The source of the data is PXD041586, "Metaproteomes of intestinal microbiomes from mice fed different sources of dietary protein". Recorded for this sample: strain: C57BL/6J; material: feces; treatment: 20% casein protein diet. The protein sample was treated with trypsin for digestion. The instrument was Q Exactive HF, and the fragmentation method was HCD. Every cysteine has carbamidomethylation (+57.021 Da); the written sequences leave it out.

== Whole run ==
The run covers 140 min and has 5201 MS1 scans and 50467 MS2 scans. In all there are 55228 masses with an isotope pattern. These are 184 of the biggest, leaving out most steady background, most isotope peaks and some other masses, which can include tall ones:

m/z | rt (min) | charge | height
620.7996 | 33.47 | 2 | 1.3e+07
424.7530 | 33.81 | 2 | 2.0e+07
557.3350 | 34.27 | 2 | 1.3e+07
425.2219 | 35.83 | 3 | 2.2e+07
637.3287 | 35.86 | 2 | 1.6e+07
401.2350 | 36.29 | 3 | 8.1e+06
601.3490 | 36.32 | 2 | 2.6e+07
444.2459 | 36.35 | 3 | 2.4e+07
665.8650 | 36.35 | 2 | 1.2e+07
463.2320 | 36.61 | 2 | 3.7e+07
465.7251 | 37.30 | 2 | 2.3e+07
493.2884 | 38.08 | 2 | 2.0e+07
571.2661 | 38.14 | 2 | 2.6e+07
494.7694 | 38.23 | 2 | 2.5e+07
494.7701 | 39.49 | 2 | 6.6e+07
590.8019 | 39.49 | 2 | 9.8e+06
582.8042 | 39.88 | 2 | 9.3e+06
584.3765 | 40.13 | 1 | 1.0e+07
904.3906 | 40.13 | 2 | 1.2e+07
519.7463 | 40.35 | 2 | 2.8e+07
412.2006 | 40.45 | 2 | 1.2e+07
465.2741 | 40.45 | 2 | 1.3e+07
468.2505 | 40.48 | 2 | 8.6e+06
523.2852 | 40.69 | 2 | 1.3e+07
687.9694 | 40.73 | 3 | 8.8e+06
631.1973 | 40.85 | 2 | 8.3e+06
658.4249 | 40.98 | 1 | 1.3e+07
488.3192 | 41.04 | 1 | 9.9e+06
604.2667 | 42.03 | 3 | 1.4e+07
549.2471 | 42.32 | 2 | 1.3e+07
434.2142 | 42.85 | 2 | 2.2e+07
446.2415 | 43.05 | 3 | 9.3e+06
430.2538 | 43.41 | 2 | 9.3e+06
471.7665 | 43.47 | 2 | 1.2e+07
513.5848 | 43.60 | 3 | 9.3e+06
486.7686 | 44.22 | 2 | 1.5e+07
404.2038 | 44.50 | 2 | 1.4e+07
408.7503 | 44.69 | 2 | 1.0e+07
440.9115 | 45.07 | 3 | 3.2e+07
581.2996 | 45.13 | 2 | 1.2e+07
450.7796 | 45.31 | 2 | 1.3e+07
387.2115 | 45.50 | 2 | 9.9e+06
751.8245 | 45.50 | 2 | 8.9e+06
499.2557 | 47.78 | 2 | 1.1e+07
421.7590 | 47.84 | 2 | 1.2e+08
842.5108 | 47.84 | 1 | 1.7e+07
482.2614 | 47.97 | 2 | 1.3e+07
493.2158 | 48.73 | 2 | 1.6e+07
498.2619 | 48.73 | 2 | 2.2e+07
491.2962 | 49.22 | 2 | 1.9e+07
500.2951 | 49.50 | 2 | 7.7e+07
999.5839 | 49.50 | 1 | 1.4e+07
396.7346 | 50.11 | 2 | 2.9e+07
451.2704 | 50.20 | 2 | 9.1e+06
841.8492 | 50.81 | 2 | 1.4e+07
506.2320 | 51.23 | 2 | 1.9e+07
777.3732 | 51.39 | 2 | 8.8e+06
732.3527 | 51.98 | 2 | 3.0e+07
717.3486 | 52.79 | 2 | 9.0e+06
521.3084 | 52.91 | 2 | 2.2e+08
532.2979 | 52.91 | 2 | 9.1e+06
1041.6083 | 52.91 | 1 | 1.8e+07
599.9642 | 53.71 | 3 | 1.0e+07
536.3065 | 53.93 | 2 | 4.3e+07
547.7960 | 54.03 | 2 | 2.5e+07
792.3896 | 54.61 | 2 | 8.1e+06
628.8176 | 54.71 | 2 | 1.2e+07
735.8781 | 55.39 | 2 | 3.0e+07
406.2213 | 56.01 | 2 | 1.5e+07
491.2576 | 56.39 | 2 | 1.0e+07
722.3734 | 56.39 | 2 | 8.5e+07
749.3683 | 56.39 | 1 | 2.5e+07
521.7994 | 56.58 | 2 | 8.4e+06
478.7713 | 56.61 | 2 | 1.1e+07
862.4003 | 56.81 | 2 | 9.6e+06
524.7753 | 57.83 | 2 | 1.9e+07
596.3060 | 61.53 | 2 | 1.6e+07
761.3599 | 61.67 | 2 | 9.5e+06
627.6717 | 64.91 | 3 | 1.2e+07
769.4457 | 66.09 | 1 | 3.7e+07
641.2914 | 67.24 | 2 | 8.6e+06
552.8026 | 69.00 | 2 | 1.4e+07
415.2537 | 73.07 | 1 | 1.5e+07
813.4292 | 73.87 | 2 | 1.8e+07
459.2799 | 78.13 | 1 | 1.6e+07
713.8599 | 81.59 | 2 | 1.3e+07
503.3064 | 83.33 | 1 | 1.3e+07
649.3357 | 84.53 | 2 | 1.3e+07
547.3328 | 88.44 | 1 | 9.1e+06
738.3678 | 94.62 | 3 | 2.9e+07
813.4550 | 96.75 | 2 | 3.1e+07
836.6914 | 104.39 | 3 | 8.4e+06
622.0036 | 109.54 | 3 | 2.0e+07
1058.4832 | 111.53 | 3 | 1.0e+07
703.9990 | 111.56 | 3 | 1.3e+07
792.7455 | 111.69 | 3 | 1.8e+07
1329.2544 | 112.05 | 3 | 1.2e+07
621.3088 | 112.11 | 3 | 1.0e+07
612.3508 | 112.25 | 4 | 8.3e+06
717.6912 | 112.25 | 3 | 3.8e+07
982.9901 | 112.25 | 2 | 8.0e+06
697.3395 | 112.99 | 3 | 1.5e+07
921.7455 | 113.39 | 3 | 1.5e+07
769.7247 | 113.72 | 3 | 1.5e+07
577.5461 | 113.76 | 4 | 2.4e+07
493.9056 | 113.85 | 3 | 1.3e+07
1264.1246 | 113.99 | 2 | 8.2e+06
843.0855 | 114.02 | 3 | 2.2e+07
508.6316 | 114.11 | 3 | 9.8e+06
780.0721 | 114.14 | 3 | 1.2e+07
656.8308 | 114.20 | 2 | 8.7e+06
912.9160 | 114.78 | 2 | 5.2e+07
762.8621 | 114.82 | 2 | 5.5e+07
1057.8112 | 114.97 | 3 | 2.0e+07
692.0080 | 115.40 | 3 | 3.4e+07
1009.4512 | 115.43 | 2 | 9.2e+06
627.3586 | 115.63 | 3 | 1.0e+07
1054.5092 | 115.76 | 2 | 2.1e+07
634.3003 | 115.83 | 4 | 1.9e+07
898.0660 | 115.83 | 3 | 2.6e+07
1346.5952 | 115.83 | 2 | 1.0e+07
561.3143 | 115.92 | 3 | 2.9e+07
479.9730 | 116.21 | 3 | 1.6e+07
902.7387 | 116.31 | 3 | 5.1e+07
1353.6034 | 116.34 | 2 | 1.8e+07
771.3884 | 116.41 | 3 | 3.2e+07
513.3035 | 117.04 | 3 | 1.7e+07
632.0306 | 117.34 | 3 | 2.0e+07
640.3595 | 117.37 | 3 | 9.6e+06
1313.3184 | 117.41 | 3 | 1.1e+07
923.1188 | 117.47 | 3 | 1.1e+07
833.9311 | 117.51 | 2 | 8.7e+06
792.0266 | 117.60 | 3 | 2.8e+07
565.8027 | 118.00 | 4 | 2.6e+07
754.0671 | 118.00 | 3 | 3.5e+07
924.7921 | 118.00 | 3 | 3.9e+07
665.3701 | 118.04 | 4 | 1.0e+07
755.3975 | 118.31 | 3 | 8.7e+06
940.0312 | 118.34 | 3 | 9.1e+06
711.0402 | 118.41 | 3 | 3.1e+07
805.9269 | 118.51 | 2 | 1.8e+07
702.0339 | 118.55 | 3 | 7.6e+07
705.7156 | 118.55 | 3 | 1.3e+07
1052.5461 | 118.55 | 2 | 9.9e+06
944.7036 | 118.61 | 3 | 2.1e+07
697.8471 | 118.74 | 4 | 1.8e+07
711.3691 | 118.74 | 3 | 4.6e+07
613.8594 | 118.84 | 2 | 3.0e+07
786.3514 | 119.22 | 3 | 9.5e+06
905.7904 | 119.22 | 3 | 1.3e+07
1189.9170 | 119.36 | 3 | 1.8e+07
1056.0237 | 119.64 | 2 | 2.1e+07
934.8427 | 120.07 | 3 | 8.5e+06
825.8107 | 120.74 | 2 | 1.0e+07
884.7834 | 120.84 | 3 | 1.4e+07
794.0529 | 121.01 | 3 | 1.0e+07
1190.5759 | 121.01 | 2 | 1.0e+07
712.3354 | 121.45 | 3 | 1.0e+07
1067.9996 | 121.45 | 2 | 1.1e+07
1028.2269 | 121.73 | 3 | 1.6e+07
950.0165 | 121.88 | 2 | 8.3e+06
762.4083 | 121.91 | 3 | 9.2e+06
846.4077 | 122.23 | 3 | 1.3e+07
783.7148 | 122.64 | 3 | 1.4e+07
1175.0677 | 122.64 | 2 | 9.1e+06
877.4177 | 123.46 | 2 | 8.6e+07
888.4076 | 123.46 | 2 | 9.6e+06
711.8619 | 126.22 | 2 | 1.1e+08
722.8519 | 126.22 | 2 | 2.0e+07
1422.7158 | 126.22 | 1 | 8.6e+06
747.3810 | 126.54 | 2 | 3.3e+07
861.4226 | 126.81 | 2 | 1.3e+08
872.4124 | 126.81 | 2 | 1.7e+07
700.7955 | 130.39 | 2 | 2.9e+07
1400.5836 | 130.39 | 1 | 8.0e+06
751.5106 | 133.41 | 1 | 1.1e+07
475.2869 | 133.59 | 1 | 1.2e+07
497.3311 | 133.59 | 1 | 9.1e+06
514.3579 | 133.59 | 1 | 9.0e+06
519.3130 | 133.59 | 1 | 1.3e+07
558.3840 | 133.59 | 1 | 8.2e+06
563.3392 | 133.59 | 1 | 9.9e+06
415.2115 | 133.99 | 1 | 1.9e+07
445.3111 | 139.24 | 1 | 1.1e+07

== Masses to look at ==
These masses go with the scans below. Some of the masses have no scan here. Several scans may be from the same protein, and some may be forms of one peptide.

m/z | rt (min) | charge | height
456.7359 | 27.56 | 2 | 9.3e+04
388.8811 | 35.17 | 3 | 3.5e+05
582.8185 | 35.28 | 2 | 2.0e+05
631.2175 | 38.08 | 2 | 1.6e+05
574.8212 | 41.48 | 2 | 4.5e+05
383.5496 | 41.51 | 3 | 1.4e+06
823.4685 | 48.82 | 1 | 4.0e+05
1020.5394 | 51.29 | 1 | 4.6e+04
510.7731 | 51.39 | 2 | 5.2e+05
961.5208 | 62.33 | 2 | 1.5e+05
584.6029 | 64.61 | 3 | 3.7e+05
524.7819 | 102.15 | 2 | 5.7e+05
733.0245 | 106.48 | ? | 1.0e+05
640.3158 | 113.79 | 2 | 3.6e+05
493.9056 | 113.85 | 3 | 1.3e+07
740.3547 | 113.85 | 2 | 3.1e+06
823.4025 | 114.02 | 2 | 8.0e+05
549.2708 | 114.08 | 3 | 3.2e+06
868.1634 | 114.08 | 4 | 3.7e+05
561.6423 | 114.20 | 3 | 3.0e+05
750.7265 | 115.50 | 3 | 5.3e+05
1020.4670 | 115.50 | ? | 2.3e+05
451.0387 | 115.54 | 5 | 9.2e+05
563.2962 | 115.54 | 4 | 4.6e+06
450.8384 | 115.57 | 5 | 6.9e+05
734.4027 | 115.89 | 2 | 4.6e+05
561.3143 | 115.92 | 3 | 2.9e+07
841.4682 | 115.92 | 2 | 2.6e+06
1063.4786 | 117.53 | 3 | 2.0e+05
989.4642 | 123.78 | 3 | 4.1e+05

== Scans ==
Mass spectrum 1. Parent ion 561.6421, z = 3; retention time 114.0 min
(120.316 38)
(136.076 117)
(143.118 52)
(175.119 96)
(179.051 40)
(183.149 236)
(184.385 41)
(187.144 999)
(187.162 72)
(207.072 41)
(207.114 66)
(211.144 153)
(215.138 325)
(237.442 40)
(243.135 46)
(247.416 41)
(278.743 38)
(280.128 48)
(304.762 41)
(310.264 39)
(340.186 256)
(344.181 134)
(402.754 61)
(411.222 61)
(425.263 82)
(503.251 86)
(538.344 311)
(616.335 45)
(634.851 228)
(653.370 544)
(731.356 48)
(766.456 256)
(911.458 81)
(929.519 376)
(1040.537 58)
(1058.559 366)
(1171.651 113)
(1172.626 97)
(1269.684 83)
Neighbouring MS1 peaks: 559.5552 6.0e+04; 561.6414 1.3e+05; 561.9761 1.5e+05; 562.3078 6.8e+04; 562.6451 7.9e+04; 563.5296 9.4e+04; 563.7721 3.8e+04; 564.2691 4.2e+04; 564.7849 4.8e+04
What each peak is:
m/z 175.12: y1
m/z 425.26: y3
m/z 538.34: y4
m/z 653.37: y5
m/z 766.46: y6
m/z 929.52: y7
m/z 1058.56: y8
m/z 1171.65: y9
m/z 634.85: y10²⁺
m/z 215.14: b2
m/z 344.18: b3
m/z 1040.54: y8-H2O
m/z 187.14: a2
m/z 183.15: internal PL-CO
m/z 211.14: internal PL
m/z 243.14: internal LE
m/z 340.19: internal PLE
m/z 411.22: internal LEAP
m/z 503.25: internal PLEY
m/z 616.34: internal PLEYI
m/z 731.36: internal PLEYIN(deam)
m/z 136.08: immonium Y
Peptide: TLEAPLEYIN(deam)LHIR, probability 0.99

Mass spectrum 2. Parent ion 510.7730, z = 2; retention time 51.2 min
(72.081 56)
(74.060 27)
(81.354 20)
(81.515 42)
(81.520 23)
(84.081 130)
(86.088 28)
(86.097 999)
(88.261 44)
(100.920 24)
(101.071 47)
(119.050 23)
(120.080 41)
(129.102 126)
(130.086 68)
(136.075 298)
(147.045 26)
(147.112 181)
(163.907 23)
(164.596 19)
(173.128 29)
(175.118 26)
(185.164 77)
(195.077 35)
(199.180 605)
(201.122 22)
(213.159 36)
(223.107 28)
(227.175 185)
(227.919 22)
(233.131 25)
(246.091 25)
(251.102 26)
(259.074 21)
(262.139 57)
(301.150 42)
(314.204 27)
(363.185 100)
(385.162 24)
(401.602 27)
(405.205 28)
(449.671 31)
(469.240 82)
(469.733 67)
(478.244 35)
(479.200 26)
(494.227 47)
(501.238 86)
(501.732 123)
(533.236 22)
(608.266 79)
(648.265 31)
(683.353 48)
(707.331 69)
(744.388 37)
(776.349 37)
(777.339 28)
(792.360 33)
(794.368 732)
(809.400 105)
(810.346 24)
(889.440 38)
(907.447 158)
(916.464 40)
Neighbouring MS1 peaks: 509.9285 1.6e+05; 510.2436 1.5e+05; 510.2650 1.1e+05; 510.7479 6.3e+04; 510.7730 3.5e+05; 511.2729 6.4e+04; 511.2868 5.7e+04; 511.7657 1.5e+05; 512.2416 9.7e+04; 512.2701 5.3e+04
What each peak is:
m/z 147.11: y1
m/z 262.14: y2
m/z 363.19: y3
m/z 494.23: y4
m/z 608.27: y5
m/z 707.33: y6
m/z 794.37: y7
m/z 907.45: y8
m/z 227.18: b2
m/z 314.20: b3
m/z 129.10: y1-H2O
m/z 130.09: y1-NH3
m/z 776.35: y7-H2O
m/z 777.34: y7-NH3
m/z 889.44: y8-H2O
m/z 199.18: a2
m/z 173.13: internal LS-CO
m/z 201.12: internal LS
m/z 246.09: internal NM
m/z 301.15: internal SVN
m/z 72.08: immonium V
m/z 74.06: immonium T
m/z 84.08: immonium K-NH3
m/z 86.10: immonium L/I
Peptide: ILSVNMTDK, probability 0.99

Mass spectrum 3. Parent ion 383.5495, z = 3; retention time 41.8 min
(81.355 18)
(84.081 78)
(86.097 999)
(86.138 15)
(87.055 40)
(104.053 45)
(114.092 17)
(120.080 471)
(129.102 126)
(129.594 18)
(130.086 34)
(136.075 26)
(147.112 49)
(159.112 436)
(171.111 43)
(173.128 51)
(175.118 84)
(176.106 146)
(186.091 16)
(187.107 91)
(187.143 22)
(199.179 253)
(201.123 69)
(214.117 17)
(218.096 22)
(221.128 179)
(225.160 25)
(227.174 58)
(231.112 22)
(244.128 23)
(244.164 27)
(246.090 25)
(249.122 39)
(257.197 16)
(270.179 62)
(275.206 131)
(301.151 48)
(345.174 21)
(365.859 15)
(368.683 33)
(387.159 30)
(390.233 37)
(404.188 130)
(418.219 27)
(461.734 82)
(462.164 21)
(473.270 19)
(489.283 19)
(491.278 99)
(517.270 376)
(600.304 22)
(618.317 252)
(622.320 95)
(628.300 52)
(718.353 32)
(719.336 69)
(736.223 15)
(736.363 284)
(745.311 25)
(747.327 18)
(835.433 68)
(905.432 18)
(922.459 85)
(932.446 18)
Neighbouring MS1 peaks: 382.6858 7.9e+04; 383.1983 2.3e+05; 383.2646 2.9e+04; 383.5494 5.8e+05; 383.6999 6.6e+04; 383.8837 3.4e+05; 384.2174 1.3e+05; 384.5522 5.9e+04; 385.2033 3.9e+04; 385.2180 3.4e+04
Against scan 2, the neutral mass is about 128.10 Da heavier. Recurring here: scan 2's b2 and y1. Shifted by that mass: scan 2's y2 to 390.23 (y3 here), y3 to 491.28 (y4 here), y4 to 622.32 (y5 here), y5 to 736.36 (y6 here), y6 to 835.43 (y7 here).
What each peak is:
m/z 147.11: y1
m/z 275.21: y2
m/z 390.23: y3
m/z 491.28: y4
m/z 622.32: y5
m/z 736.36: y6
m/z 368.68: y6²⁺
m/z 835.43: y7
m/z 418.22: y7²⁺
m/z 922.46: y8
m/z 461.73: y8²⁺
m/z 227.17: b2
m/z 129.10: y1-H2O
m/z 130.09: y1-NH3
m/z 257.20: y2-H2O
m/z 129.59: y2-NH3²⁺
m/z 187.11: y3-NH3²⁺
m/z 473.27: y4-H2O
m/z 718.35: y6-H2O
m/z 719.34: y6-NH3
m/z 905.43: y8-NH3
m/z 199.18: a2
m/z 173.13: internal LS-CO
m/z 201.12: internal LS
m/z 214.12: internal VN
m/z 218.10: internal NM-CO
m/z 244.13: internal DK
m/z 246.09: internal NM
m/z 301.15: internal SVN
m/z 345.17: internal TDK
m/z 462.16: internal NMTD
m/z 84.08: immonium K-NH3
m/z 86.10: immonium L/I
m/z 87.06: immonium N
m/z 104.05: immonium M
Peptide: ILSVNMTDKK, probability 0.99

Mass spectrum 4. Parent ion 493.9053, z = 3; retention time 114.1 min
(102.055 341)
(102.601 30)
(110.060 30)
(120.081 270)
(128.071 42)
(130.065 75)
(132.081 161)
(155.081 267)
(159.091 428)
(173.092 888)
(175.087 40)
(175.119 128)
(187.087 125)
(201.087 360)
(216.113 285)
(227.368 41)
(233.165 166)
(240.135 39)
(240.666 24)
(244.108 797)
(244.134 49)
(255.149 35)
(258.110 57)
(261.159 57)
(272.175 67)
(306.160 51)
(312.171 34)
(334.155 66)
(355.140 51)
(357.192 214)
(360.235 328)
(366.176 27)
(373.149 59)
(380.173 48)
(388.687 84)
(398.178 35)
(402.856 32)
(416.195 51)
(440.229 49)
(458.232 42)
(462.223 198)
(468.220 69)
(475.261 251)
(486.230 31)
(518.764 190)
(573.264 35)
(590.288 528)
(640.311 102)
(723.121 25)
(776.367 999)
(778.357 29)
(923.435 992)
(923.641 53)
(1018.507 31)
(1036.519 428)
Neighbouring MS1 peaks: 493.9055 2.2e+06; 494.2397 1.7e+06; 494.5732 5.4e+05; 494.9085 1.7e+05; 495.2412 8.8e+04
What each peak is:
m/z 175.12: y1
m/z 360.24: y3
m/z 475.26: y4
m/z 590.29: y5
m/z 776.37: y6
m/z 388.69: y6²⁺
m/z 923.44: y7
m/z 462.22: y7²⁺
m/z 1036.52: y8
m/z 518.76: y8²⁺
m/z 640.31: y10²⁺
m/z 201.09: b2
m/z 258.11: b3
m/z 458.23: y4-NH3
m/z 573.26: y5-NH3
m/z 380.17: y6-NH3²⁺
m/z 1018.51: y8-H2O
m/z 173.09: a2
m/z 216.11: internal GW-CO
m/z 233.17: internal LF-CO
m/z 244.11: internal GW
m/z 261.16: internal LF
m/z 306.16: internal FW-CO
m/z 334.16: internal FW
m/z 355.14: internal EGW-H2O
m/z 357.19: internal GWL
m/z 373.15: internal EGW
m/z 102.06: immonium E
m/z 120.08: immonium F
m/z 159.09: immonium W
Peptide: AEGWLFWDDGKR, probability 0.99

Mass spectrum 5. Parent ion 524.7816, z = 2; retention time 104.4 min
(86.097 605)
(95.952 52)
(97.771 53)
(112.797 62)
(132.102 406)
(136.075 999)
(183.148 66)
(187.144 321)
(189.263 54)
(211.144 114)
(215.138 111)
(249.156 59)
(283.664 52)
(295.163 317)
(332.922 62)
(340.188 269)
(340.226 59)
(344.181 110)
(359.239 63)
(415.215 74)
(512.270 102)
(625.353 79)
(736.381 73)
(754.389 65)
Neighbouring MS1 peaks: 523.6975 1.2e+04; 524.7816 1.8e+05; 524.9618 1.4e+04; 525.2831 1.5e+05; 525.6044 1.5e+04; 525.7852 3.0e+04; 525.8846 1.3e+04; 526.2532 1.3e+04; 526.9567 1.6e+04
Compared with scan 1, this peptide measures about 634.36 Da lighter. Recurring here: that scan's b2 and b3. Moved by the same mass: that scan's y6 to 132.10 (y1 here), y7 to 295.16 (y2 here).
What each peak is:
m/z 132.10: y1
m/z 295.16: y2
m/z 215.14: b2
m/z 344.18: b3
m/z 415.22: b4
m/z 512.27: b5
m/z 625.35: b6
m/z 754.39: b7
m/z 736.38: b7-H2O
m/z 187.14: a2
m/z 183.15: internal PL-CO
m/z 211.14: internal PL
m/z 340.19: internal PLE
m/z 86.10: immonium L/I
m/z 136.08: immonium Y
Peptide: TLEAPLEYI, probability 0.99

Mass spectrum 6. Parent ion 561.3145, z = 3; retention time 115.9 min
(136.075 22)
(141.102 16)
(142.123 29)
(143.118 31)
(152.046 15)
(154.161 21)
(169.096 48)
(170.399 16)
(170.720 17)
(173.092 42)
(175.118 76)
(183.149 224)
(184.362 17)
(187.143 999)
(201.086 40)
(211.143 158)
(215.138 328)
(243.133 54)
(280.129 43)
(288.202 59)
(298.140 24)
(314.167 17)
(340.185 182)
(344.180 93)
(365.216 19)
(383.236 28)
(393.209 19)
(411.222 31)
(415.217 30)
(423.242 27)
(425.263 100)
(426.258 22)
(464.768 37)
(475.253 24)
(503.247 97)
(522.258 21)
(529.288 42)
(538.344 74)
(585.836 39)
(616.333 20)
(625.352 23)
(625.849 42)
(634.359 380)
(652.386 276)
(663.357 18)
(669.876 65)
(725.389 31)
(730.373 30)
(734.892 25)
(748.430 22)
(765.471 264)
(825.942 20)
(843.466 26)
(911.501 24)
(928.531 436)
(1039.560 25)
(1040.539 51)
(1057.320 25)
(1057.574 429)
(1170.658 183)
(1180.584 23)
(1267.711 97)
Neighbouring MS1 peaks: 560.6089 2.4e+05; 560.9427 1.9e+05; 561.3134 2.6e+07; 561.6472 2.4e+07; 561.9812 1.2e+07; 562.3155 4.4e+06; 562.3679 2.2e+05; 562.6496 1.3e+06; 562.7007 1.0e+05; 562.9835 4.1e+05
Compared with scan 1, this peptide measures about 0.98 Da lighter. The peaks in common include that scan's b2, b3, y1, y3 and y4. Moved by the same mass: scan 1's y5 to 652.39, y6 to 765.47, y7 to 928.53, y8 to 1057.57, y9 to 1170.66.
What each peak is:
m/z 175.12: y1
m/z 288.20: y2
m/z 425.26: y3
m/z 538.34: y4
m/z 652.39: y5
m/z 765.47: y6
m/z 383.24: y6²⁺
m/z 928.53: y7
m/z 464.77: y7²⁺
m/z 1057.57: y8
m/z 529.29: y8²⁺
m/z 1170.66: y9
m/z 585.84: y9²⁺
m/z 1267.71: y10
m/z 634.36: y10²⁺
m/z 669.88: y11²⁺
m/z 215.14: b2
m/z 344.18: b3
m/z 415.22: b4
m/z 625.35: b6
m/z 911.50: y7-NH3
m/z 1039.56: y8-H2O
m/z 1040.54: y8-NH3
m/z 625.85: y10-NH3²⁺
m/z 725.39: y12-H2O²⁺
m/z 187.14: a2
m/z 141.10: internal AP-CO
m/z 169.10: internal AP
m/z 173.09: internal EA-CO
m/z 183.15: internal PL-CO
m/z 201.09: internal EA
m/z 211.14: internal PL
m/z 243.13: internal LE
m/z 280.13: internal EAP-H2O
m/z 298.14: internal EAP
m/z 314.17: internal LEA
m/z 340.19: internal PLE
m/z 411.22: internal LEAP
m/z 503.25: internal PLEY
m/z 616.33: internal PLEYI
m/z 730.37: internal PLEYIN
m/z 136.08: immonium Y
Peptide: TLEAPLEYINLHIR, probability 0.99

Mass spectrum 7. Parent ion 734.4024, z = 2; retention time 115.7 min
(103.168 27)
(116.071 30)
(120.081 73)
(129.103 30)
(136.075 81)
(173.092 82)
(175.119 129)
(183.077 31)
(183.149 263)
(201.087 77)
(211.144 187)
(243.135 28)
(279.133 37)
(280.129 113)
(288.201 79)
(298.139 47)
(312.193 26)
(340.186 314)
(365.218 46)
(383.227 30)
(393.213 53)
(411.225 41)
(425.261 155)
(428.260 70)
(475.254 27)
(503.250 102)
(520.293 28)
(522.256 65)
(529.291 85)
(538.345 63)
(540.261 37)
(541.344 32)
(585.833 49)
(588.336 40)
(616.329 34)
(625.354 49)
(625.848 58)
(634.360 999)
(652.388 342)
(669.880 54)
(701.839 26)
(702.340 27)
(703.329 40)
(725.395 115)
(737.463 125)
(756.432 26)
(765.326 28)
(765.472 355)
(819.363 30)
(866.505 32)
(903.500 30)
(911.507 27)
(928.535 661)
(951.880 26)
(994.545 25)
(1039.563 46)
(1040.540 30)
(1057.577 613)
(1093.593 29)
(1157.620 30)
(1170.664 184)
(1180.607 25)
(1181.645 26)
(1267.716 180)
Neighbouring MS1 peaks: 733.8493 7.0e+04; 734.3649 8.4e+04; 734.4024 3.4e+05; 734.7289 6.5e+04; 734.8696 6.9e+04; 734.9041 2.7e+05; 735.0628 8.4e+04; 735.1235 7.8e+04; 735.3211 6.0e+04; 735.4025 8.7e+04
Compared with scan 6, the neutral mass is about 214.13 Da lighter. The two peak together, so the shorter may have broken off the longer in the ion source. Recurring here: scan 6's y7, y8, y8²⁺, y9, y9²⁺, y10, y10²⁺ and y11²⁺. Shifted by that mass: scan 6's b4 to 201.09 (b2 here), b6 to 411.23 (b4 here).
What each peak is:
m/z 175.12: y1
m/z 288.20: y2
m/z 425.26: y3
m/z 538.35: y4
m/z 652.39: y5
m/z 765.47: y6
m/z 928.54: y7
m/z 1057.58: y8
m/z 529.29: y8²⁺
m/z 1170.66: y9
m/z 585.83: y9²⁺
m/z 1267.72: y10
m/z 634.36: y10²⁺
m/z 669.88: y11²⁺
m/z 201.09: b2
m/z 298.14: b3
m/z 411.23: b4
m/z 540.26: b5
m/z 703.33: b6
m/z 1180.61: b10
m/z 911.51: y7-NH3
m/z 1039.56: y8-H2O
m/z 520.29: y8-H2O²⁺
m/z 625.35: y10-H2O²⁺
m/z 625.85: y10-NH3²⁺
m/z 183.08: b2-H2O
m/z 280.13: b3-H2O
m/z 393.21: b4-H2O
m/z 522.26: b5-H2O
m/z 173.09: a2
m/z 383.23: a4
m/z 725.40: p-H2O²⁺
m/z 183.15: internal PL-CO
m/z 211.14: internal PL
m/z 243.14: internal LE
m/z 340.19: internal PLE
m/z 503.25: internal PLEY
m/z 616.33: internal PLEYI
m/z 136.08: immonium Y
Peptide: EAPLEYINLHIR, probability 0.99

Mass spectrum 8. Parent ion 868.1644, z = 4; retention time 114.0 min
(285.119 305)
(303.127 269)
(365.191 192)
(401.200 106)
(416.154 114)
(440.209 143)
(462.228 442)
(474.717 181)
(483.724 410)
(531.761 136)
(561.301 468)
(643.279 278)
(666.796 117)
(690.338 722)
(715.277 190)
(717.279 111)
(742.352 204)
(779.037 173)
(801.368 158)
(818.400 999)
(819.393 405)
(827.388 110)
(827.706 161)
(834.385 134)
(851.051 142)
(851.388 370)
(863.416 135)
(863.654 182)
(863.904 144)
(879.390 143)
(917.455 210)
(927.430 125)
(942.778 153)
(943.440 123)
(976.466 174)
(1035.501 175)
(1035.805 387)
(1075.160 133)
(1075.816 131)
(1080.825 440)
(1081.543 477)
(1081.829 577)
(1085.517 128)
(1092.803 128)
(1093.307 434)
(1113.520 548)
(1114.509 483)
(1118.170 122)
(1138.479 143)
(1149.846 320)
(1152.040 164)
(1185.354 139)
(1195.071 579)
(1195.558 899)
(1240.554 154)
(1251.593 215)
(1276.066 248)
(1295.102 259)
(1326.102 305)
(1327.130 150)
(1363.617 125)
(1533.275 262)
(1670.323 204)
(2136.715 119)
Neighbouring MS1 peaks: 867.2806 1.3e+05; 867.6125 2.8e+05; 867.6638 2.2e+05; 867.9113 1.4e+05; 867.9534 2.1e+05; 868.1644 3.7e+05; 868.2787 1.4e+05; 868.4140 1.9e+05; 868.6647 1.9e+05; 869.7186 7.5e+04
What each peak is:
m/z 462.23: y4
m/z 561.30: y5
m/z 690.34: y6
m/z 818.40: y7
m/z 917.46: y8
m/z 1035.81: y26³⁺
m/z 365.19: b3
m/z 643.28: b5
m/z 742.35: b6
m/z 440.21: b7²⁺
m/z 483.72: b8²⁺
m/z 1113.52: b9
m/z 927.43: b23³⁺
m/z 801.37: y7-NH3
m/z 474.72: b8-H2O²⁺
m/z 1085.52: a9
m/z 863.65: p-H2O⁴⁺
m/z 863.90: p-NH3⁴⁺
m/z 416.15: internal HYD
Peptide: VQHYDVHSFYGWSQTRPTYEAVQEVTGER, probability 0.40

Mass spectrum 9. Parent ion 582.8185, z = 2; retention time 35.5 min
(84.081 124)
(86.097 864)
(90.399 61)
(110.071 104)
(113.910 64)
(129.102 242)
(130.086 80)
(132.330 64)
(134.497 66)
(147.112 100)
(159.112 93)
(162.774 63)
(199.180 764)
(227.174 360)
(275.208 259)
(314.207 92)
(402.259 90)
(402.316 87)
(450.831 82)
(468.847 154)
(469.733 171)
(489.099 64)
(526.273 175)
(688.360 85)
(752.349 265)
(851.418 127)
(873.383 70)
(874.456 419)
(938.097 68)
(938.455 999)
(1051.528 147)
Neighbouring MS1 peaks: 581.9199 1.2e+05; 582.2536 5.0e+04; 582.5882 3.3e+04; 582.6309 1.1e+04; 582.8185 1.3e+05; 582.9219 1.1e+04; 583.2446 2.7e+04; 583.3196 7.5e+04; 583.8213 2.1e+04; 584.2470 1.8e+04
Against scan 3, the neutral mass is about 16.00 Da heavier. Recurring here: that scan's b2, y1 and y2. Moved by the same mass, divided by the ion's charge: scan 3's y6 to 752.35, y7 to 851.42, y8 to 938.46, y8²⁺ to 469.73.
What each peak is:
m/z 147.11: y1
m/z 275.21: y2
m/z 752.35: y6
m/z 851.42: y7
m/z 938.46: y8
m/z 469.73: y8²⁺
m/z 1051.53: y9
m/z 526.27: y9²⁺
m/z 227.17: b2
m/z 314.21: b3
m/z 129.10: y1-H2O
m/z 130.09: y1-NH3
m/z 688.36: y6-CH4SO
m/z 874.46: y8-CH4SO
m/z 873.38: b8-NH3
m/z 199.18: a2
m/z 84.08: immonium K-NH3
m/z 86.10: immonium L/I
Peptide: ILSVNM(ox)TDKK, probability 0.99

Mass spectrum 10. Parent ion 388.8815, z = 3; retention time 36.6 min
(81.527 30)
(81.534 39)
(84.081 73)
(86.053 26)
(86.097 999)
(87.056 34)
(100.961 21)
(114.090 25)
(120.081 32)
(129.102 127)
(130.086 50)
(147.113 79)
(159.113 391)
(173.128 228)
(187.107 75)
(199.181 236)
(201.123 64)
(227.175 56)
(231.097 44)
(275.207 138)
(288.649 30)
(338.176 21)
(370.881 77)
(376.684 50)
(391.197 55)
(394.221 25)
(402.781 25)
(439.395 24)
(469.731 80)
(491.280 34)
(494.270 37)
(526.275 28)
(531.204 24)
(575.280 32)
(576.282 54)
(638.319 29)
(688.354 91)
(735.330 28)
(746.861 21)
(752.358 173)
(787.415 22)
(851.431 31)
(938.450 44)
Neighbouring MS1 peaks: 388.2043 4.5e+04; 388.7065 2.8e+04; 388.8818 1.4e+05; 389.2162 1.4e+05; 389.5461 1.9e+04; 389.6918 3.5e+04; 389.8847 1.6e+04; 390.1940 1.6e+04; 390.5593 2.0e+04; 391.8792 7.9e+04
Same neutral mass as scan 9, at another charge. Shared peaks include that scan's b2, y1, y2, y6, y7, y8, y8²⁺ and y9²⁺.
What each peak is:
m/z 147.11: y1
m/z 275.21: y2
m/z 491.28: y4
m/z 638.32: y5
m/z 752.36: y6
m/z 376.68: y6²⁺
m/z 851.43: y7
m/z 938.45: y8
m/z 469.73: y8²⁺
m/z 526.28: y9²⁺
m/z 227.18: b2
m/z 129.10: y1-H2O
m/z 130.09: y1-NH3
m/z 187.11: y3-NH3²⁺
m/z 735.33: y6-NH3
m/z 199.18: a2
m/z 173.13: internal LS-CO
m/z 201.12: internal LS
m/z 84.08: immonium K-NH3
m/z 86.10: immonium L/I
m/z 87.06: immonium N
Peptide: ILSVNM(ox)TDKK, probability 0.99

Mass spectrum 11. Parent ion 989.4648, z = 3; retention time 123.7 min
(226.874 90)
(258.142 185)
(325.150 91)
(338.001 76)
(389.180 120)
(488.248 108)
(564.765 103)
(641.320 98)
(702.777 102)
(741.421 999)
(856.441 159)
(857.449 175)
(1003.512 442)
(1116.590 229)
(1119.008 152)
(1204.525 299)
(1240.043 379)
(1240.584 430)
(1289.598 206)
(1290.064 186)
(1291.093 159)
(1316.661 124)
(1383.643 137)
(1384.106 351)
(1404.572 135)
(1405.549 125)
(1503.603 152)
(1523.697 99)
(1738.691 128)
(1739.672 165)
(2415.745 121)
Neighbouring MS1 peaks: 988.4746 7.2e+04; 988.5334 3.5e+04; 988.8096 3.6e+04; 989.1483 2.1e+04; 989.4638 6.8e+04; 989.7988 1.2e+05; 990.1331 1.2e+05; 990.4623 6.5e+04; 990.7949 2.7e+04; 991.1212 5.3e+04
What each peak is:
m/z 741.42: y6
m/z 856.44: y7
m/z 1003.51: y8
m/z 1116.59: y9
m/z 1316.66: y11
m/z 1204.53: y20²⁺
m/z 1240.04: y21²⁺
m/z 1289.60: y22²⁺
m/z 1383.64: y24²⁺
m/z 258.14: b3
m/z 389.18: b4
m/z 488.25: b5
m/z 1404.57: b13
m/z 1503.60: b14
Peptide: TVGMVAGDEETYEVFAELFDPVIQER with a sodium ion in place of a proton (+21.982 Da); the site is not settled, probability 0.40

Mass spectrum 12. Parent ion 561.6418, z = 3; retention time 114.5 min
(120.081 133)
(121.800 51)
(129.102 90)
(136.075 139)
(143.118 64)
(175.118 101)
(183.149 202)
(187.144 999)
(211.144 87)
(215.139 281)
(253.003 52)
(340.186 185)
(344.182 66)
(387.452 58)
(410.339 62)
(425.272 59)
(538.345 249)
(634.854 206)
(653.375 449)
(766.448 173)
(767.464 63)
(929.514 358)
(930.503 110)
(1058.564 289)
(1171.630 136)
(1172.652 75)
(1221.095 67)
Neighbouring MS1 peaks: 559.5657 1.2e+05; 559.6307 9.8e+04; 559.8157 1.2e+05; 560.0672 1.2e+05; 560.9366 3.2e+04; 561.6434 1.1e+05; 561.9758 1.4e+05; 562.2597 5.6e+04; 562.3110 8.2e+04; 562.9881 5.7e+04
The same precursor as scan 1 and at about the same time. Shared peaks include that scan's y1, y4, y5, y6, y7, y8, y9 and y10²⁺.
What each peak is:
m/z 175.12: y1
m/z 538.35: y4
m/z 653.38: y5
m/z 766.45: y6
m/z 929.51: y7
m/z 1058.56: y8
m/z 1171.63: y9
m/z 634.85: y10²⁺
m/z 215.14: b2
m/z 344.18: b3
m/z 187.14: a2
m/z 183.15: internal PL-CO
m/z 211.14: internal PL
m/z 340.19: internal PLE
m/z 136.08: immonium Y
Peptide: TLEAPLEYIN(deam)LHIR, probability 0.99

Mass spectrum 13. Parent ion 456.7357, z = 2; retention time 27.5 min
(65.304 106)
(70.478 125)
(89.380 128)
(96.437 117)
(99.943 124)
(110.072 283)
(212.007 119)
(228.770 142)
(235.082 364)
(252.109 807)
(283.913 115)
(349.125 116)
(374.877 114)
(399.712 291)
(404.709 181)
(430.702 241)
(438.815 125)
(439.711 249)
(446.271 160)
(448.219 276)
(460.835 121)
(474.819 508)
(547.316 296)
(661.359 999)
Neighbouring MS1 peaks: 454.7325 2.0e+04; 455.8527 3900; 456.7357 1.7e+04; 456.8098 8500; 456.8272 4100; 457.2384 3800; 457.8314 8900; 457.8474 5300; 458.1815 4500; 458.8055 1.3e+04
What each peak is:
m/z 446.27: y4
m/z 547.32: y5
m/z 661.36: y6
m/z 399.71: y7²⁺
m/z 252.11: b2
m/z 235.08: b2-NH3
m/z 349.13: b3-NH3
m/z 448.22: p-NH3²⁺
m/z 110.07: immonium H
Peptide: NHNTIGTR, probability 0.90

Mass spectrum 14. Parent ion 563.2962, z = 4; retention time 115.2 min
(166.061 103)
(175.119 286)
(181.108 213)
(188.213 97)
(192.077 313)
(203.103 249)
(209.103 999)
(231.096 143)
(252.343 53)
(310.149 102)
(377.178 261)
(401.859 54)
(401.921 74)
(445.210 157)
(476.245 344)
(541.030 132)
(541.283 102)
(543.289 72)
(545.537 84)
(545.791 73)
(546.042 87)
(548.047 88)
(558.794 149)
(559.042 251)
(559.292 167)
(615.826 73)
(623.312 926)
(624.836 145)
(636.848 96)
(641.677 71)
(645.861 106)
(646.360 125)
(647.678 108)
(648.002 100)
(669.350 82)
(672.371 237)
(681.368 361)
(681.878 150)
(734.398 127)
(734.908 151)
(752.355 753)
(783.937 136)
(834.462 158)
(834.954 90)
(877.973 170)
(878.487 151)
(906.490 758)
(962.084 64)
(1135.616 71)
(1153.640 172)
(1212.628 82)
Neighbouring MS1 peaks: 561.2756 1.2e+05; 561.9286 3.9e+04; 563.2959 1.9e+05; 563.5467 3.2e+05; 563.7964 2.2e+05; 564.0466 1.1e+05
What each peak is:
m/z 175.12: y1
m/z 377.18: y3
m/z 476.25: y4
m/z 623.31: y5
m/z 752.36: y6
m/z 445.21: y7²⁺
m/z 1212.63: y10
m/z 734.40: y12²⁺
m/z 783.94: y13²⁺
m/z 834.46: y14²⁺
m/z 877.97: y15²⁺
m/z 906.49: y16²⁺
m/z 647.68: y17³⁺
m/z 545.54: y19⁴⁺
m/z 209.10: b2
m/z 310.15: b3
m/z 624.84: b12²⁺
m/z 681.37: b13²⁺
m/z 543.29: b15³⁺
m/z 559.29: b11-H2O²⁺
m/z 615.83: b12-H2O²⁺
m/z 672.37: b13-H2O²⁺
m/z 181.11: a2
m/z 558.79: p-H2O⁴⁺
m/z 559.04: p-NH3⁴⁺
m/z 203.10: internal TE-CO
m/z 231.10: internal TE
m/z 545.79: y19⁴⁺ 13C
m/z 546.04: y19⁴⁺ 13C2
Peptide: AHTEGSTVVRPLLHEFVSDR, probability 0.99

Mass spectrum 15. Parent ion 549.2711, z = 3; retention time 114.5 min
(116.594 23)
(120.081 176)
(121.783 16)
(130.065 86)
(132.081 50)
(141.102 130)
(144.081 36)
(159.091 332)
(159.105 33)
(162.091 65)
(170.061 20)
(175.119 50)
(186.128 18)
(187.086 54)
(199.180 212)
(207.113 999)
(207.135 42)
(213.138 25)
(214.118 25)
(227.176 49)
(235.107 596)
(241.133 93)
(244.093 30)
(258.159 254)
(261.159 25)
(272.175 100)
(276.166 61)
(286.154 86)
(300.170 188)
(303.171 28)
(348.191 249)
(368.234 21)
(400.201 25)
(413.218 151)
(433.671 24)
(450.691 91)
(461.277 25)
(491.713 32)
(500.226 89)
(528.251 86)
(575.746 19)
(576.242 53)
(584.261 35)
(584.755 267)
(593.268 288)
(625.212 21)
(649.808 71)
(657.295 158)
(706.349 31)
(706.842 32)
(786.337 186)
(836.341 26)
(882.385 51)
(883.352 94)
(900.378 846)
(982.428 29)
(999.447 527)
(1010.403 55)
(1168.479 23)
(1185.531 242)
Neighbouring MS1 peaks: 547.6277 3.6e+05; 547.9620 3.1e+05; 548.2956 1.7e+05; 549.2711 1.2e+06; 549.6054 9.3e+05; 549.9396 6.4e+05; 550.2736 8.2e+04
What each peak is:
m/z 175.12: y1
m/z 276.17: y2
m/z 528.25: y4
m/z 657.30: y5
m/z 786.34: y6
m/z 900.38: y7
m/z 450.69: y7²⁺
m/z 999.45: y8
m/z 500.23: y8²⁺
m/z 1185.53: y9
m/z 593.27: y9²⁺
m/z 649.81: y10²⁺
m/z 706.35: y11²⁺
m/z 235.11: b2
m/z 348.19: b3
m/z 461.28: b4
m/z 883.35: y7-NH3
m/z 982.43: y8-NH3
m/z 491.71: y8-NH3²⁺
m/z 584.26: y9-H2O²⁺
m/z 584.76: y9-NH3²⁺
m/z 199.18: internal LI-CO
m/z 214.12: internal VN
m/z 227.18: internal LI
m/z 244.09: internal NE
m/z 258.16: internal WV-CO
m/z 261.16: internal FL
m/z 272.18: internal IW-CO
m/z 286.15: internal WV
m/z 300.17: internal IW
m/z 120.08: immonium F
m/z 159.09: immonium W
Peptide: SFLIWVNEEDHTR, probability 0.99

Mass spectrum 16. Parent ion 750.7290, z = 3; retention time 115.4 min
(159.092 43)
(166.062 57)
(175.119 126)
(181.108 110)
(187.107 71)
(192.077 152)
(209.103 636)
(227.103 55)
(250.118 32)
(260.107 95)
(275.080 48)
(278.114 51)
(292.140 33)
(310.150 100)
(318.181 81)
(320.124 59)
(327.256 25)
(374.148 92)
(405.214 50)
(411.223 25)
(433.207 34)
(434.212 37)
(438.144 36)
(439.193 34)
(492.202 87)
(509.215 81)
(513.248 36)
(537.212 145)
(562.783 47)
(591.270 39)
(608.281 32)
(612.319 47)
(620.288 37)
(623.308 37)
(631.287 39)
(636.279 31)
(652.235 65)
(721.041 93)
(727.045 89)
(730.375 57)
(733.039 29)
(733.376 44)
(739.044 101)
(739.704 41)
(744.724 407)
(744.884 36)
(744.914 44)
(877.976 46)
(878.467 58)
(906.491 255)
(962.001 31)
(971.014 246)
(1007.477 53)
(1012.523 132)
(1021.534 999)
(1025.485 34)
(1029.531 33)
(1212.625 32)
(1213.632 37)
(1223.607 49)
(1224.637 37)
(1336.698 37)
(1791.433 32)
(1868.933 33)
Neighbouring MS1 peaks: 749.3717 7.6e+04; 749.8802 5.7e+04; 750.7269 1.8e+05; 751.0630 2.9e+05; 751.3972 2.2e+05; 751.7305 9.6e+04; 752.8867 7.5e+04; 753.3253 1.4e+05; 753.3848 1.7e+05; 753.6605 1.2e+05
The same neutral mass as scan 14, in a different charge state and at about the same time. Shared peaks include scan 14's b2, b3, y1, y5, y10, y15²⁺ and y16²⁺.
What each peak is:
m/z 175.12: y1
m/z 623.31: y5
m/z 1212.63: y10
m/z 877.98: y15²⁺
m/z 906.49: y16²⁺
m/z 971.01: y17²⁺
m/z 1021.53: y18²⁺
m/z 727.05: y19³⁺
m/z 209.10: b2
m/z 310.15: b3
m/z 439.19: b4
m/z 962.00: y17-H2O²⁺
m/z 1012.52: y18-H2O²⁺
m/z 292.14: b3-H2O
m/z 1029.53: b19-H2O²⁺
m/z 181.11: a2
m/z 744.72: p-H2O³⁺
m/z 187.11: internal VS
m/z 513.25: internal HEFV
m/z 1213.63: y10 13C
Peptide: AHTEGSTVVRPLLHEFVSDR, probability 0.90

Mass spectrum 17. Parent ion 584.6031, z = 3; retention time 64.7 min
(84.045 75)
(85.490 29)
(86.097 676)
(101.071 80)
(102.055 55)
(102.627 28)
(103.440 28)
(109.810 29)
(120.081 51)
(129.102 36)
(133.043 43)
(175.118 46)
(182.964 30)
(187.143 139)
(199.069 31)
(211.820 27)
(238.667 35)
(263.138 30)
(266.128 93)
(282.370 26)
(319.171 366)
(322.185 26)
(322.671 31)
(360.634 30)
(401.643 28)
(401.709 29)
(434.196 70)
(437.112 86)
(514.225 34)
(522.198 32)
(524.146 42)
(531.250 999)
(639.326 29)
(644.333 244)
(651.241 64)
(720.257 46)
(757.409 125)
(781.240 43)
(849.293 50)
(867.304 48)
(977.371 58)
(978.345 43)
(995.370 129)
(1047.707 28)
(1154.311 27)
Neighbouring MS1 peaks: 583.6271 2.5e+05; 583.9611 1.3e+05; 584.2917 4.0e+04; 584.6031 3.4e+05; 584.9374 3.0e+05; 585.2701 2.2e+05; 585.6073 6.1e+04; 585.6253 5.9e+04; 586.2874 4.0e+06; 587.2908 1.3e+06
What each peak is:
m/z 175.12: y1
m/z 319.17: y3
m/z 434.20: y4
m/z 531.25: y5
m/z 266.13: y5²⁺
m/z 644.33: y6
m/z 322.67: y6²⁺
m/z 757.41: y7
m/z 522.20: b4
m/z 651.24: b5
m/z 867.30: b7
m/z 995.37: b8
m/z 514.23: y5-NH3
m/z 720.26: b6-H2O
m/z 849.29: b7-H2O
m/z 977.37: b8-H2O
m/z 978.35: b8-NH3
m/z 187.14: a2
m/z 437.11: internal CM(ox)E
m/z 524.15: internal CM(ox)ES
m/z 84.05: immonium E-H2O
m/z 86.10: immonium L/I
m/z 101.07: immonium Q
m/z 102.06: immonium E
m/z 133.04: immonium C(cam)
Peptide: TLCM(ox)ESEQILPDGSR, probability 0.99

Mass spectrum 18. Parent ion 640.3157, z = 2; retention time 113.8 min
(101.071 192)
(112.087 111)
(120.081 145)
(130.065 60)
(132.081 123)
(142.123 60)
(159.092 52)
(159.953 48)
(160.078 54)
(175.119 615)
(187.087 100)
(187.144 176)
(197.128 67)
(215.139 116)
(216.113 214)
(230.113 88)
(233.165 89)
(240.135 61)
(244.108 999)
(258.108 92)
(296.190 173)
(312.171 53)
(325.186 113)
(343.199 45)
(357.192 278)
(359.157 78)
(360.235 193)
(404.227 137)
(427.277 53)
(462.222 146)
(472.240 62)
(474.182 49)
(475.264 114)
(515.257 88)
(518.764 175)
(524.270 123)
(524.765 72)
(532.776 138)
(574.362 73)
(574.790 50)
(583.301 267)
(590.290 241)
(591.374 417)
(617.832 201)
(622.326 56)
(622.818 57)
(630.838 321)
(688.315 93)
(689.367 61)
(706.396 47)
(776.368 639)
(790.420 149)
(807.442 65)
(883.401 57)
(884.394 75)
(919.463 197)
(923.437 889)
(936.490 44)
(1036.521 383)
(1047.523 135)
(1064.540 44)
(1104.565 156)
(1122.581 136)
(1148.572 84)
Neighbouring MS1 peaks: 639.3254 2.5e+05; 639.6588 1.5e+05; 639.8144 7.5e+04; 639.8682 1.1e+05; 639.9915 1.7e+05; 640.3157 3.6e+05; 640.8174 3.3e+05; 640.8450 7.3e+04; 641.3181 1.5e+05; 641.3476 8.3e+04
Relative to scan 4, this peptide measures about 200.08 Da lighter. Shared peaks include that scan's y3, y4, y5, y6, y7, y7²⁺, y8 and y8²⁺.
What each peak is:
m/z 175.12: y1
m/z 360.24: y3
m/z 475.26: y4
m/z 590.29: y5
m/z 776.37: y6
m/z 923.44: y7
m/z 462.22: y7²⁺
m/z 1036.52: y8
m/z 518.76: y8²⁺
m/z 244.11: b2
m/z 357.19: b3
m/z 216.11: a2
m/z 112.09: immonium R-NH3
m/z 120.08: immonium F
m/z 159.09: immonium W
Peptide: GWLFWDDGKR, probability 0.99

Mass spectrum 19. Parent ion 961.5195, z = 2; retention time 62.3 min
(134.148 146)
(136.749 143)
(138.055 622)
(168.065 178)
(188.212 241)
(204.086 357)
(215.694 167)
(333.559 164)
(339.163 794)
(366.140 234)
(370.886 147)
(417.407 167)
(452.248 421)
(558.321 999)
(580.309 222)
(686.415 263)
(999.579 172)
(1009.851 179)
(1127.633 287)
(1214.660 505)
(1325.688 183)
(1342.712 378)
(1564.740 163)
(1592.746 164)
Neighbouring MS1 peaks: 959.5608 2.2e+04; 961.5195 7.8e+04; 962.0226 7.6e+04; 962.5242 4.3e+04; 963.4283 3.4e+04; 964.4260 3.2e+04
What each peak is:
m/z 558.32: y6
m/z 686.42: y7
m/z 999.58: y10
m/z 1127.63: y12
m/z 1214.66: y13
m/z 1342.71: y14
m/z 339.16: b3
m/z 452.25: b4
m/z 580.31: b5
m/z 1325.69: y14-NH3
Peptide: Q(-nh3)VQLQQSGAELAKPGASVK, probability 0.15 or QVQ(-nh3)LQQSGAELAKPGASVK, probability 0.15
Same sequence; the site is what is uncertain.

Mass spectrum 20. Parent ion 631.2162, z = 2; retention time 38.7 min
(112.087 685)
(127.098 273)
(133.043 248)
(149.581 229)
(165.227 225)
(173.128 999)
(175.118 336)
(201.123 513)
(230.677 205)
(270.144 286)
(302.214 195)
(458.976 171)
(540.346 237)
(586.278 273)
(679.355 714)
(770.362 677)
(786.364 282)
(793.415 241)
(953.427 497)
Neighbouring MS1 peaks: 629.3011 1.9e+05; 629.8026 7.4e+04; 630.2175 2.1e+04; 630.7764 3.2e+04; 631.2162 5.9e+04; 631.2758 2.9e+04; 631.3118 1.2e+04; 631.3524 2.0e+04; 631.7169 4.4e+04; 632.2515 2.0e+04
What each peak is: no assignments
Peptide: none found

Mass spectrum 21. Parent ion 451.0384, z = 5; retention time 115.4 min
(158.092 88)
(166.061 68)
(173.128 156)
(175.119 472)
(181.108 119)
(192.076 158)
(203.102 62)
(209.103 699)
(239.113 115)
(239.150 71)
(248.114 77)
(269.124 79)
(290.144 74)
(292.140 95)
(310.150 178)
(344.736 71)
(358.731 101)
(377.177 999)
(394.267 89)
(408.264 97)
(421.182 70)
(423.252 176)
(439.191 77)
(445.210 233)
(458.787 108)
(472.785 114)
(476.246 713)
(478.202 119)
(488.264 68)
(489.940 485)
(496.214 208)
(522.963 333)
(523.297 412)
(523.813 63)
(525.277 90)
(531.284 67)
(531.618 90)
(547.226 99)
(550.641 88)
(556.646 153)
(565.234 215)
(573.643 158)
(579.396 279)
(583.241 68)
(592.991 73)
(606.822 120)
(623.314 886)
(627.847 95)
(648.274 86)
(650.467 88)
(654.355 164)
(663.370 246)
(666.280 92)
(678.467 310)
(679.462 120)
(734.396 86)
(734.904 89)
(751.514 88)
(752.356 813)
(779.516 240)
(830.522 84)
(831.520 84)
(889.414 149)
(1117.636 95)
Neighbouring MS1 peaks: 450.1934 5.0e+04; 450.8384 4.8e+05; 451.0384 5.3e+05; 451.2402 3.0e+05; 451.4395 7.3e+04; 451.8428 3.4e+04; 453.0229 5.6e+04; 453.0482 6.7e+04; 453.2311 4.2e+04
What each peak is:
m/z 175.12: y1
m/z 290.14: y2
m/z 377.18: y3
m/z 476.25: y4
m/z 623.31: y5
m/z 752.36: y6
m/z 889.41: y7
m/z 445.21: y7²⁺
m/z 606.82: y10²⁺
m/z 489.94: y12³⁺
m/z 522.96: y13³⁺
m/z 556.65: y14³⁺
m/z 209.10: b2
m/z 310.15: b3
m/z 439.19: b4
m/z 496.21: b5
m/z 583.24: b6
m/z 158.09: y1-NH3
m/z 292.14: b3-H2O
m/z 421.18: b4-H2O
m/z 478.20: b5-H2O
m/z 565.23: b6-H2O
m/z 666.28: b7-H2O
m/z 181.11: a2
m/z 239.11: internal HT
m/z 523.30: y13³⁺ 13C
Peptide: AHTEGSTVVRPLLHEFVSDR with an M+1 precursor, probability 0.99

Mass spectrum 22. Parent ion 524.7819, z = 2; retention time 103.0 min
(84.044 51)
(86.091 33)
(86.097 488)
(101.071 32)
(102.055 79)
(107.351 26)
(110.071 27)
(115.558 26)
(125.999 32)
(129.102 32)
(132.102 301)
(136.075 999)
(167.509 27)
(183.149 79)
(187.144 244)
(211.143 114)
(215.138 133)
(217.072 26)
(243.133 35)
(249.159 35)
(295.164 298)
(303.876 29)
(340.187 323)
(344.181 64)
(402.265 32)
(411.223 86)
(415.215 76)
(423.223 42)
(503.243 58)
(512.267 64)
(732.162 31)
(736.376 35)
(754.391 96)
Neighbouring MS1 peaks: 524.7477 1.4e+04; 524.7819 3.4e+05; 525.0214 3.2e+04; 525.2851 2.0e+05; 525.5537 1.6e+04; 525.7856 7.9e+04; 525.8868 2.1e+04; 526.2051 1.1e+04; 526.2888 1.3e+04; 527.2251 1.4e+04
The same precursor as scan 5. Shared peaks include that scan's b2, b3, b4, b5, b7, y1 and y2.
What each peak is:
m/z 132.10: y1
m/z 295.16: y2
m/z 215.14: b2
m/z 344.18: b3
m/z 415.22: b4
m/z 512.27: b5
m/z 754.39: b7
m/z 736.38: b7-H2O
m/z 187.14: a2
m/z 183.15: internal PL-CO
m/z 211.14: internal PL
m/z 243.13: internal LE
m/z 340.19: internal PLE
m/z 411.22: internal LEAP
m/z 84.04: immonium E-H2O
m/z 86.10: immonium L/I
m/z 102.06: immonium E
m/z 136.08: immonium Y
Peptide: TLEAPLEYI, probability 0.99

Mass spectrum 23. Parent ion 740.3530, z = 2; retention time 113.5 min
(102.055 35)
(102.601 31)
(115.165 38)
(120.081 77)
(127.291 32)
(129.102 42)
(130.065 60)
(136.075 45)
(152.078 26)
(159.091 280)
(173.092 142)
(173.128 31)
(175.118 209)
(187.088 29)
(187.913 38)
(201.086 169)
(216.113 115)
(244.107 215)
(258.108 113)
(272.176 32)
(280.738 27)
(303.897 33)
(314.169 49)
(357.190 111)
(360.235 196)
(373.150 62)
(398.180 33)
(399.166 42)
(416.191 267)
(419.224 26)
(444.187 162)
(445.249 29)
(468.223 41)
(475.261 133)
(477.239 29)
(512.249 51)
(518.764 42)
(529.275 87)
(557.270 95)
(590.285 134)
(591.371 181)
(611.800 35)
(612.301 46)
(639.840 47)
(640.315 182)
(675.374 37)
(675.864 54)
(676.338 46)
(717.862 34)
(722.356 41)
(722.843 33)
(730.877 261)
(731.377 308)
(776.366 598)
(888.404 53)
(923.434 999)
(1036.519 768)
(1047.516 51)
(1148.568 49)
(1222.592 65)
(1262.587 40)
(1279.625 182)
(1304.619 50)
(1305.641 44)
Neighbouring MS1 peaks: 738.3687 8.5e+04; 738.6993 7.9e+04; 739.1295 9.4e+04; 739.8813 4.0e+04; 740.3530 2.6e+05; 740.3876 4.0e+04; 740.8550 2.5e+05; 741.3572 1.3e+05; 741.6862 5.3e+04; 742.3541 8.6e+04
Same neutral mass as scan 4, in a different charge state. Recurring here: scan 4's y3, y4, y5, y6, y7, y8, y8²⁺ and y10²⁺.
What each peak is:
m/z 175.12: y1
m/z 360.24: y3
m/z 475.26: y4
m/z 590.29: y5
m/z 776.37: y6
m/z 923.43: y7
m/z 1036.52: y8
m/z 518.76: y8²⁺
m/z 1222.59: y9
m/z 611.80: y9²⁺
m/z 1279.63: y10
m/z 640.32: y10²⁺
m/z 201.09: b2
m/z 258.11: b3
m/z 444.19: b4
m/z 557.27: b5
m/z 1262.59: y10-NH3
m/z 173.09: a2
m/z 416.19: a4
m/z 529.28: a5
m/z 216.11: internal GW-CO
m/z 244.11: internal GW
m/z 357.19: internal GWL
m/z 373.15: internal EGW
m/z 102.06: immonium E
m/z 120.08: immonium F
m/z 159.09: immonium W
m/z 612.30: y9²⁺ 13C
Peptide: AEGWLFWDDGKR, probability 0.99

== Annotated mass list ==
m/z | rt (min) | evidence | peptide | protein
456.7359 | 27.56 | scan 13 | NHNTIGTR | Mgam
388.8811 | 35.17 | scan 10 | ILSVNM(ox)TDKK | Mgam
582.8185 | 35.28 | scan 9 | ILSVNM(ox)TDKK | Mgam
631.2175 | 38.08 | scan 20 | not assigned | -
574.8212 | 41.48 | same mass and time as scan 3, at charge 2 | ILSVNMTDKK | Mgam
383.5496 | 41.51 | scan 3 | ILSVNMTDKK | Mgam
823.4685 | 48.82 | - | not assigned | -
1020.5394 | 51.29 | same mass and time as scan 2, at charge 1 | ILSVNMTDK | Mgam
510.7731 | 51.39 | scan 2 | ILSVNMTDK | Mgam
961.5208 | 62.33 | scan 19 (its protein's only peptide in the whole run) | Q(-nh3)VQLQQSGAELAKPGASVK (only a guess) | Ighv1-7, if the peptide is right (rests on one peptide)
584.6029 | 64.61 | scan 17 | TLCM(ox)ESEQILPDGSR | Mgam
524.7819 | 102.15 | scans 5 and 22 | TLEAPLEYI | Mgam
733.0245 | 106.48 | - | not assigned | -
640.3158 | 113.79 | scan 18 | GWLFWDDGKR | Mgam
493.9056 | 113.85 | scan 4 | AEGWLFWDDGKR | Mgam
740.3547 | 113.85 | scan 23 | AEGWLFWDDGKR | Mgam
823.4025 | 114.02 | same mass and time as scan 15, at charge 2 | SFLIWVNEEDHTR | Ckmt1
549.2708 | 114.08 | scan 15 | SFLIWVNEEDHTR | Ckmt1
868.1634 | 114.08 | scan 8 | VQHYDVHSFYGWSQTRPTYEAVQEVTGER (only a guess) | -
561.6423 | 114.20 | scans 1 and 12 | TLEAPLEYIN(deam)LHIR | Mgam
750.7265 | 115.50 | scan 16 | AHTEGSTVVRPLLHEFVSDR | Mgam
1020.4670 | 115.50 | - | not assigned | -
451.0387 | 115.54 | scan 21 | AHTEGSTVVRPLLHEFVSDR with an M+1 precursor | Mgam
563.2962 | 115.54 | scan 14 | AHTEGSTVVRPLLHEFVSDR | Mgam
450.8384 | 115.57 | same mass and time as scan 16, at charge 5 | AHTEGSTVVRPLLHEFVSDR | Mgam
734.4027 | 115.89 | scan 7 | EAPLEYINLHIR | Mgam
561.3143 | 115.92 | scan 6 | TLEAPLEYINLHIR | Mgam
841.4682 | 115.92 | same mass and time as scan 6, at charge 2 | TLEAPLEYINLHIR | Mgam
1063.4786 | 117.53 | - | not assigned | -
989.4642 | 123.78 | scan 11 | TVGMVAGDEETYEVFAELFDPVIQER + a sodium ion in place of a proton (+21.982 Da) (site open) (only a guess) | Ckmt1, if the peptide is right

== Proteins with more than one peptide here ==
- Scans 1, 2, 3, 4, 5, 6, 7, 9, 10, 12, 13, 14, 16, 17, 18, 21, 22 and 23: 10 peptides of Sucrase-isomaltase, intestinal (Mgam, A0A571BF69, Mus musculus). These scans cover residues 3224-3238, 3346-3353, 3389-3408, 3462-3475, 3509-3520 and 3593-3602 of its 3616 residues.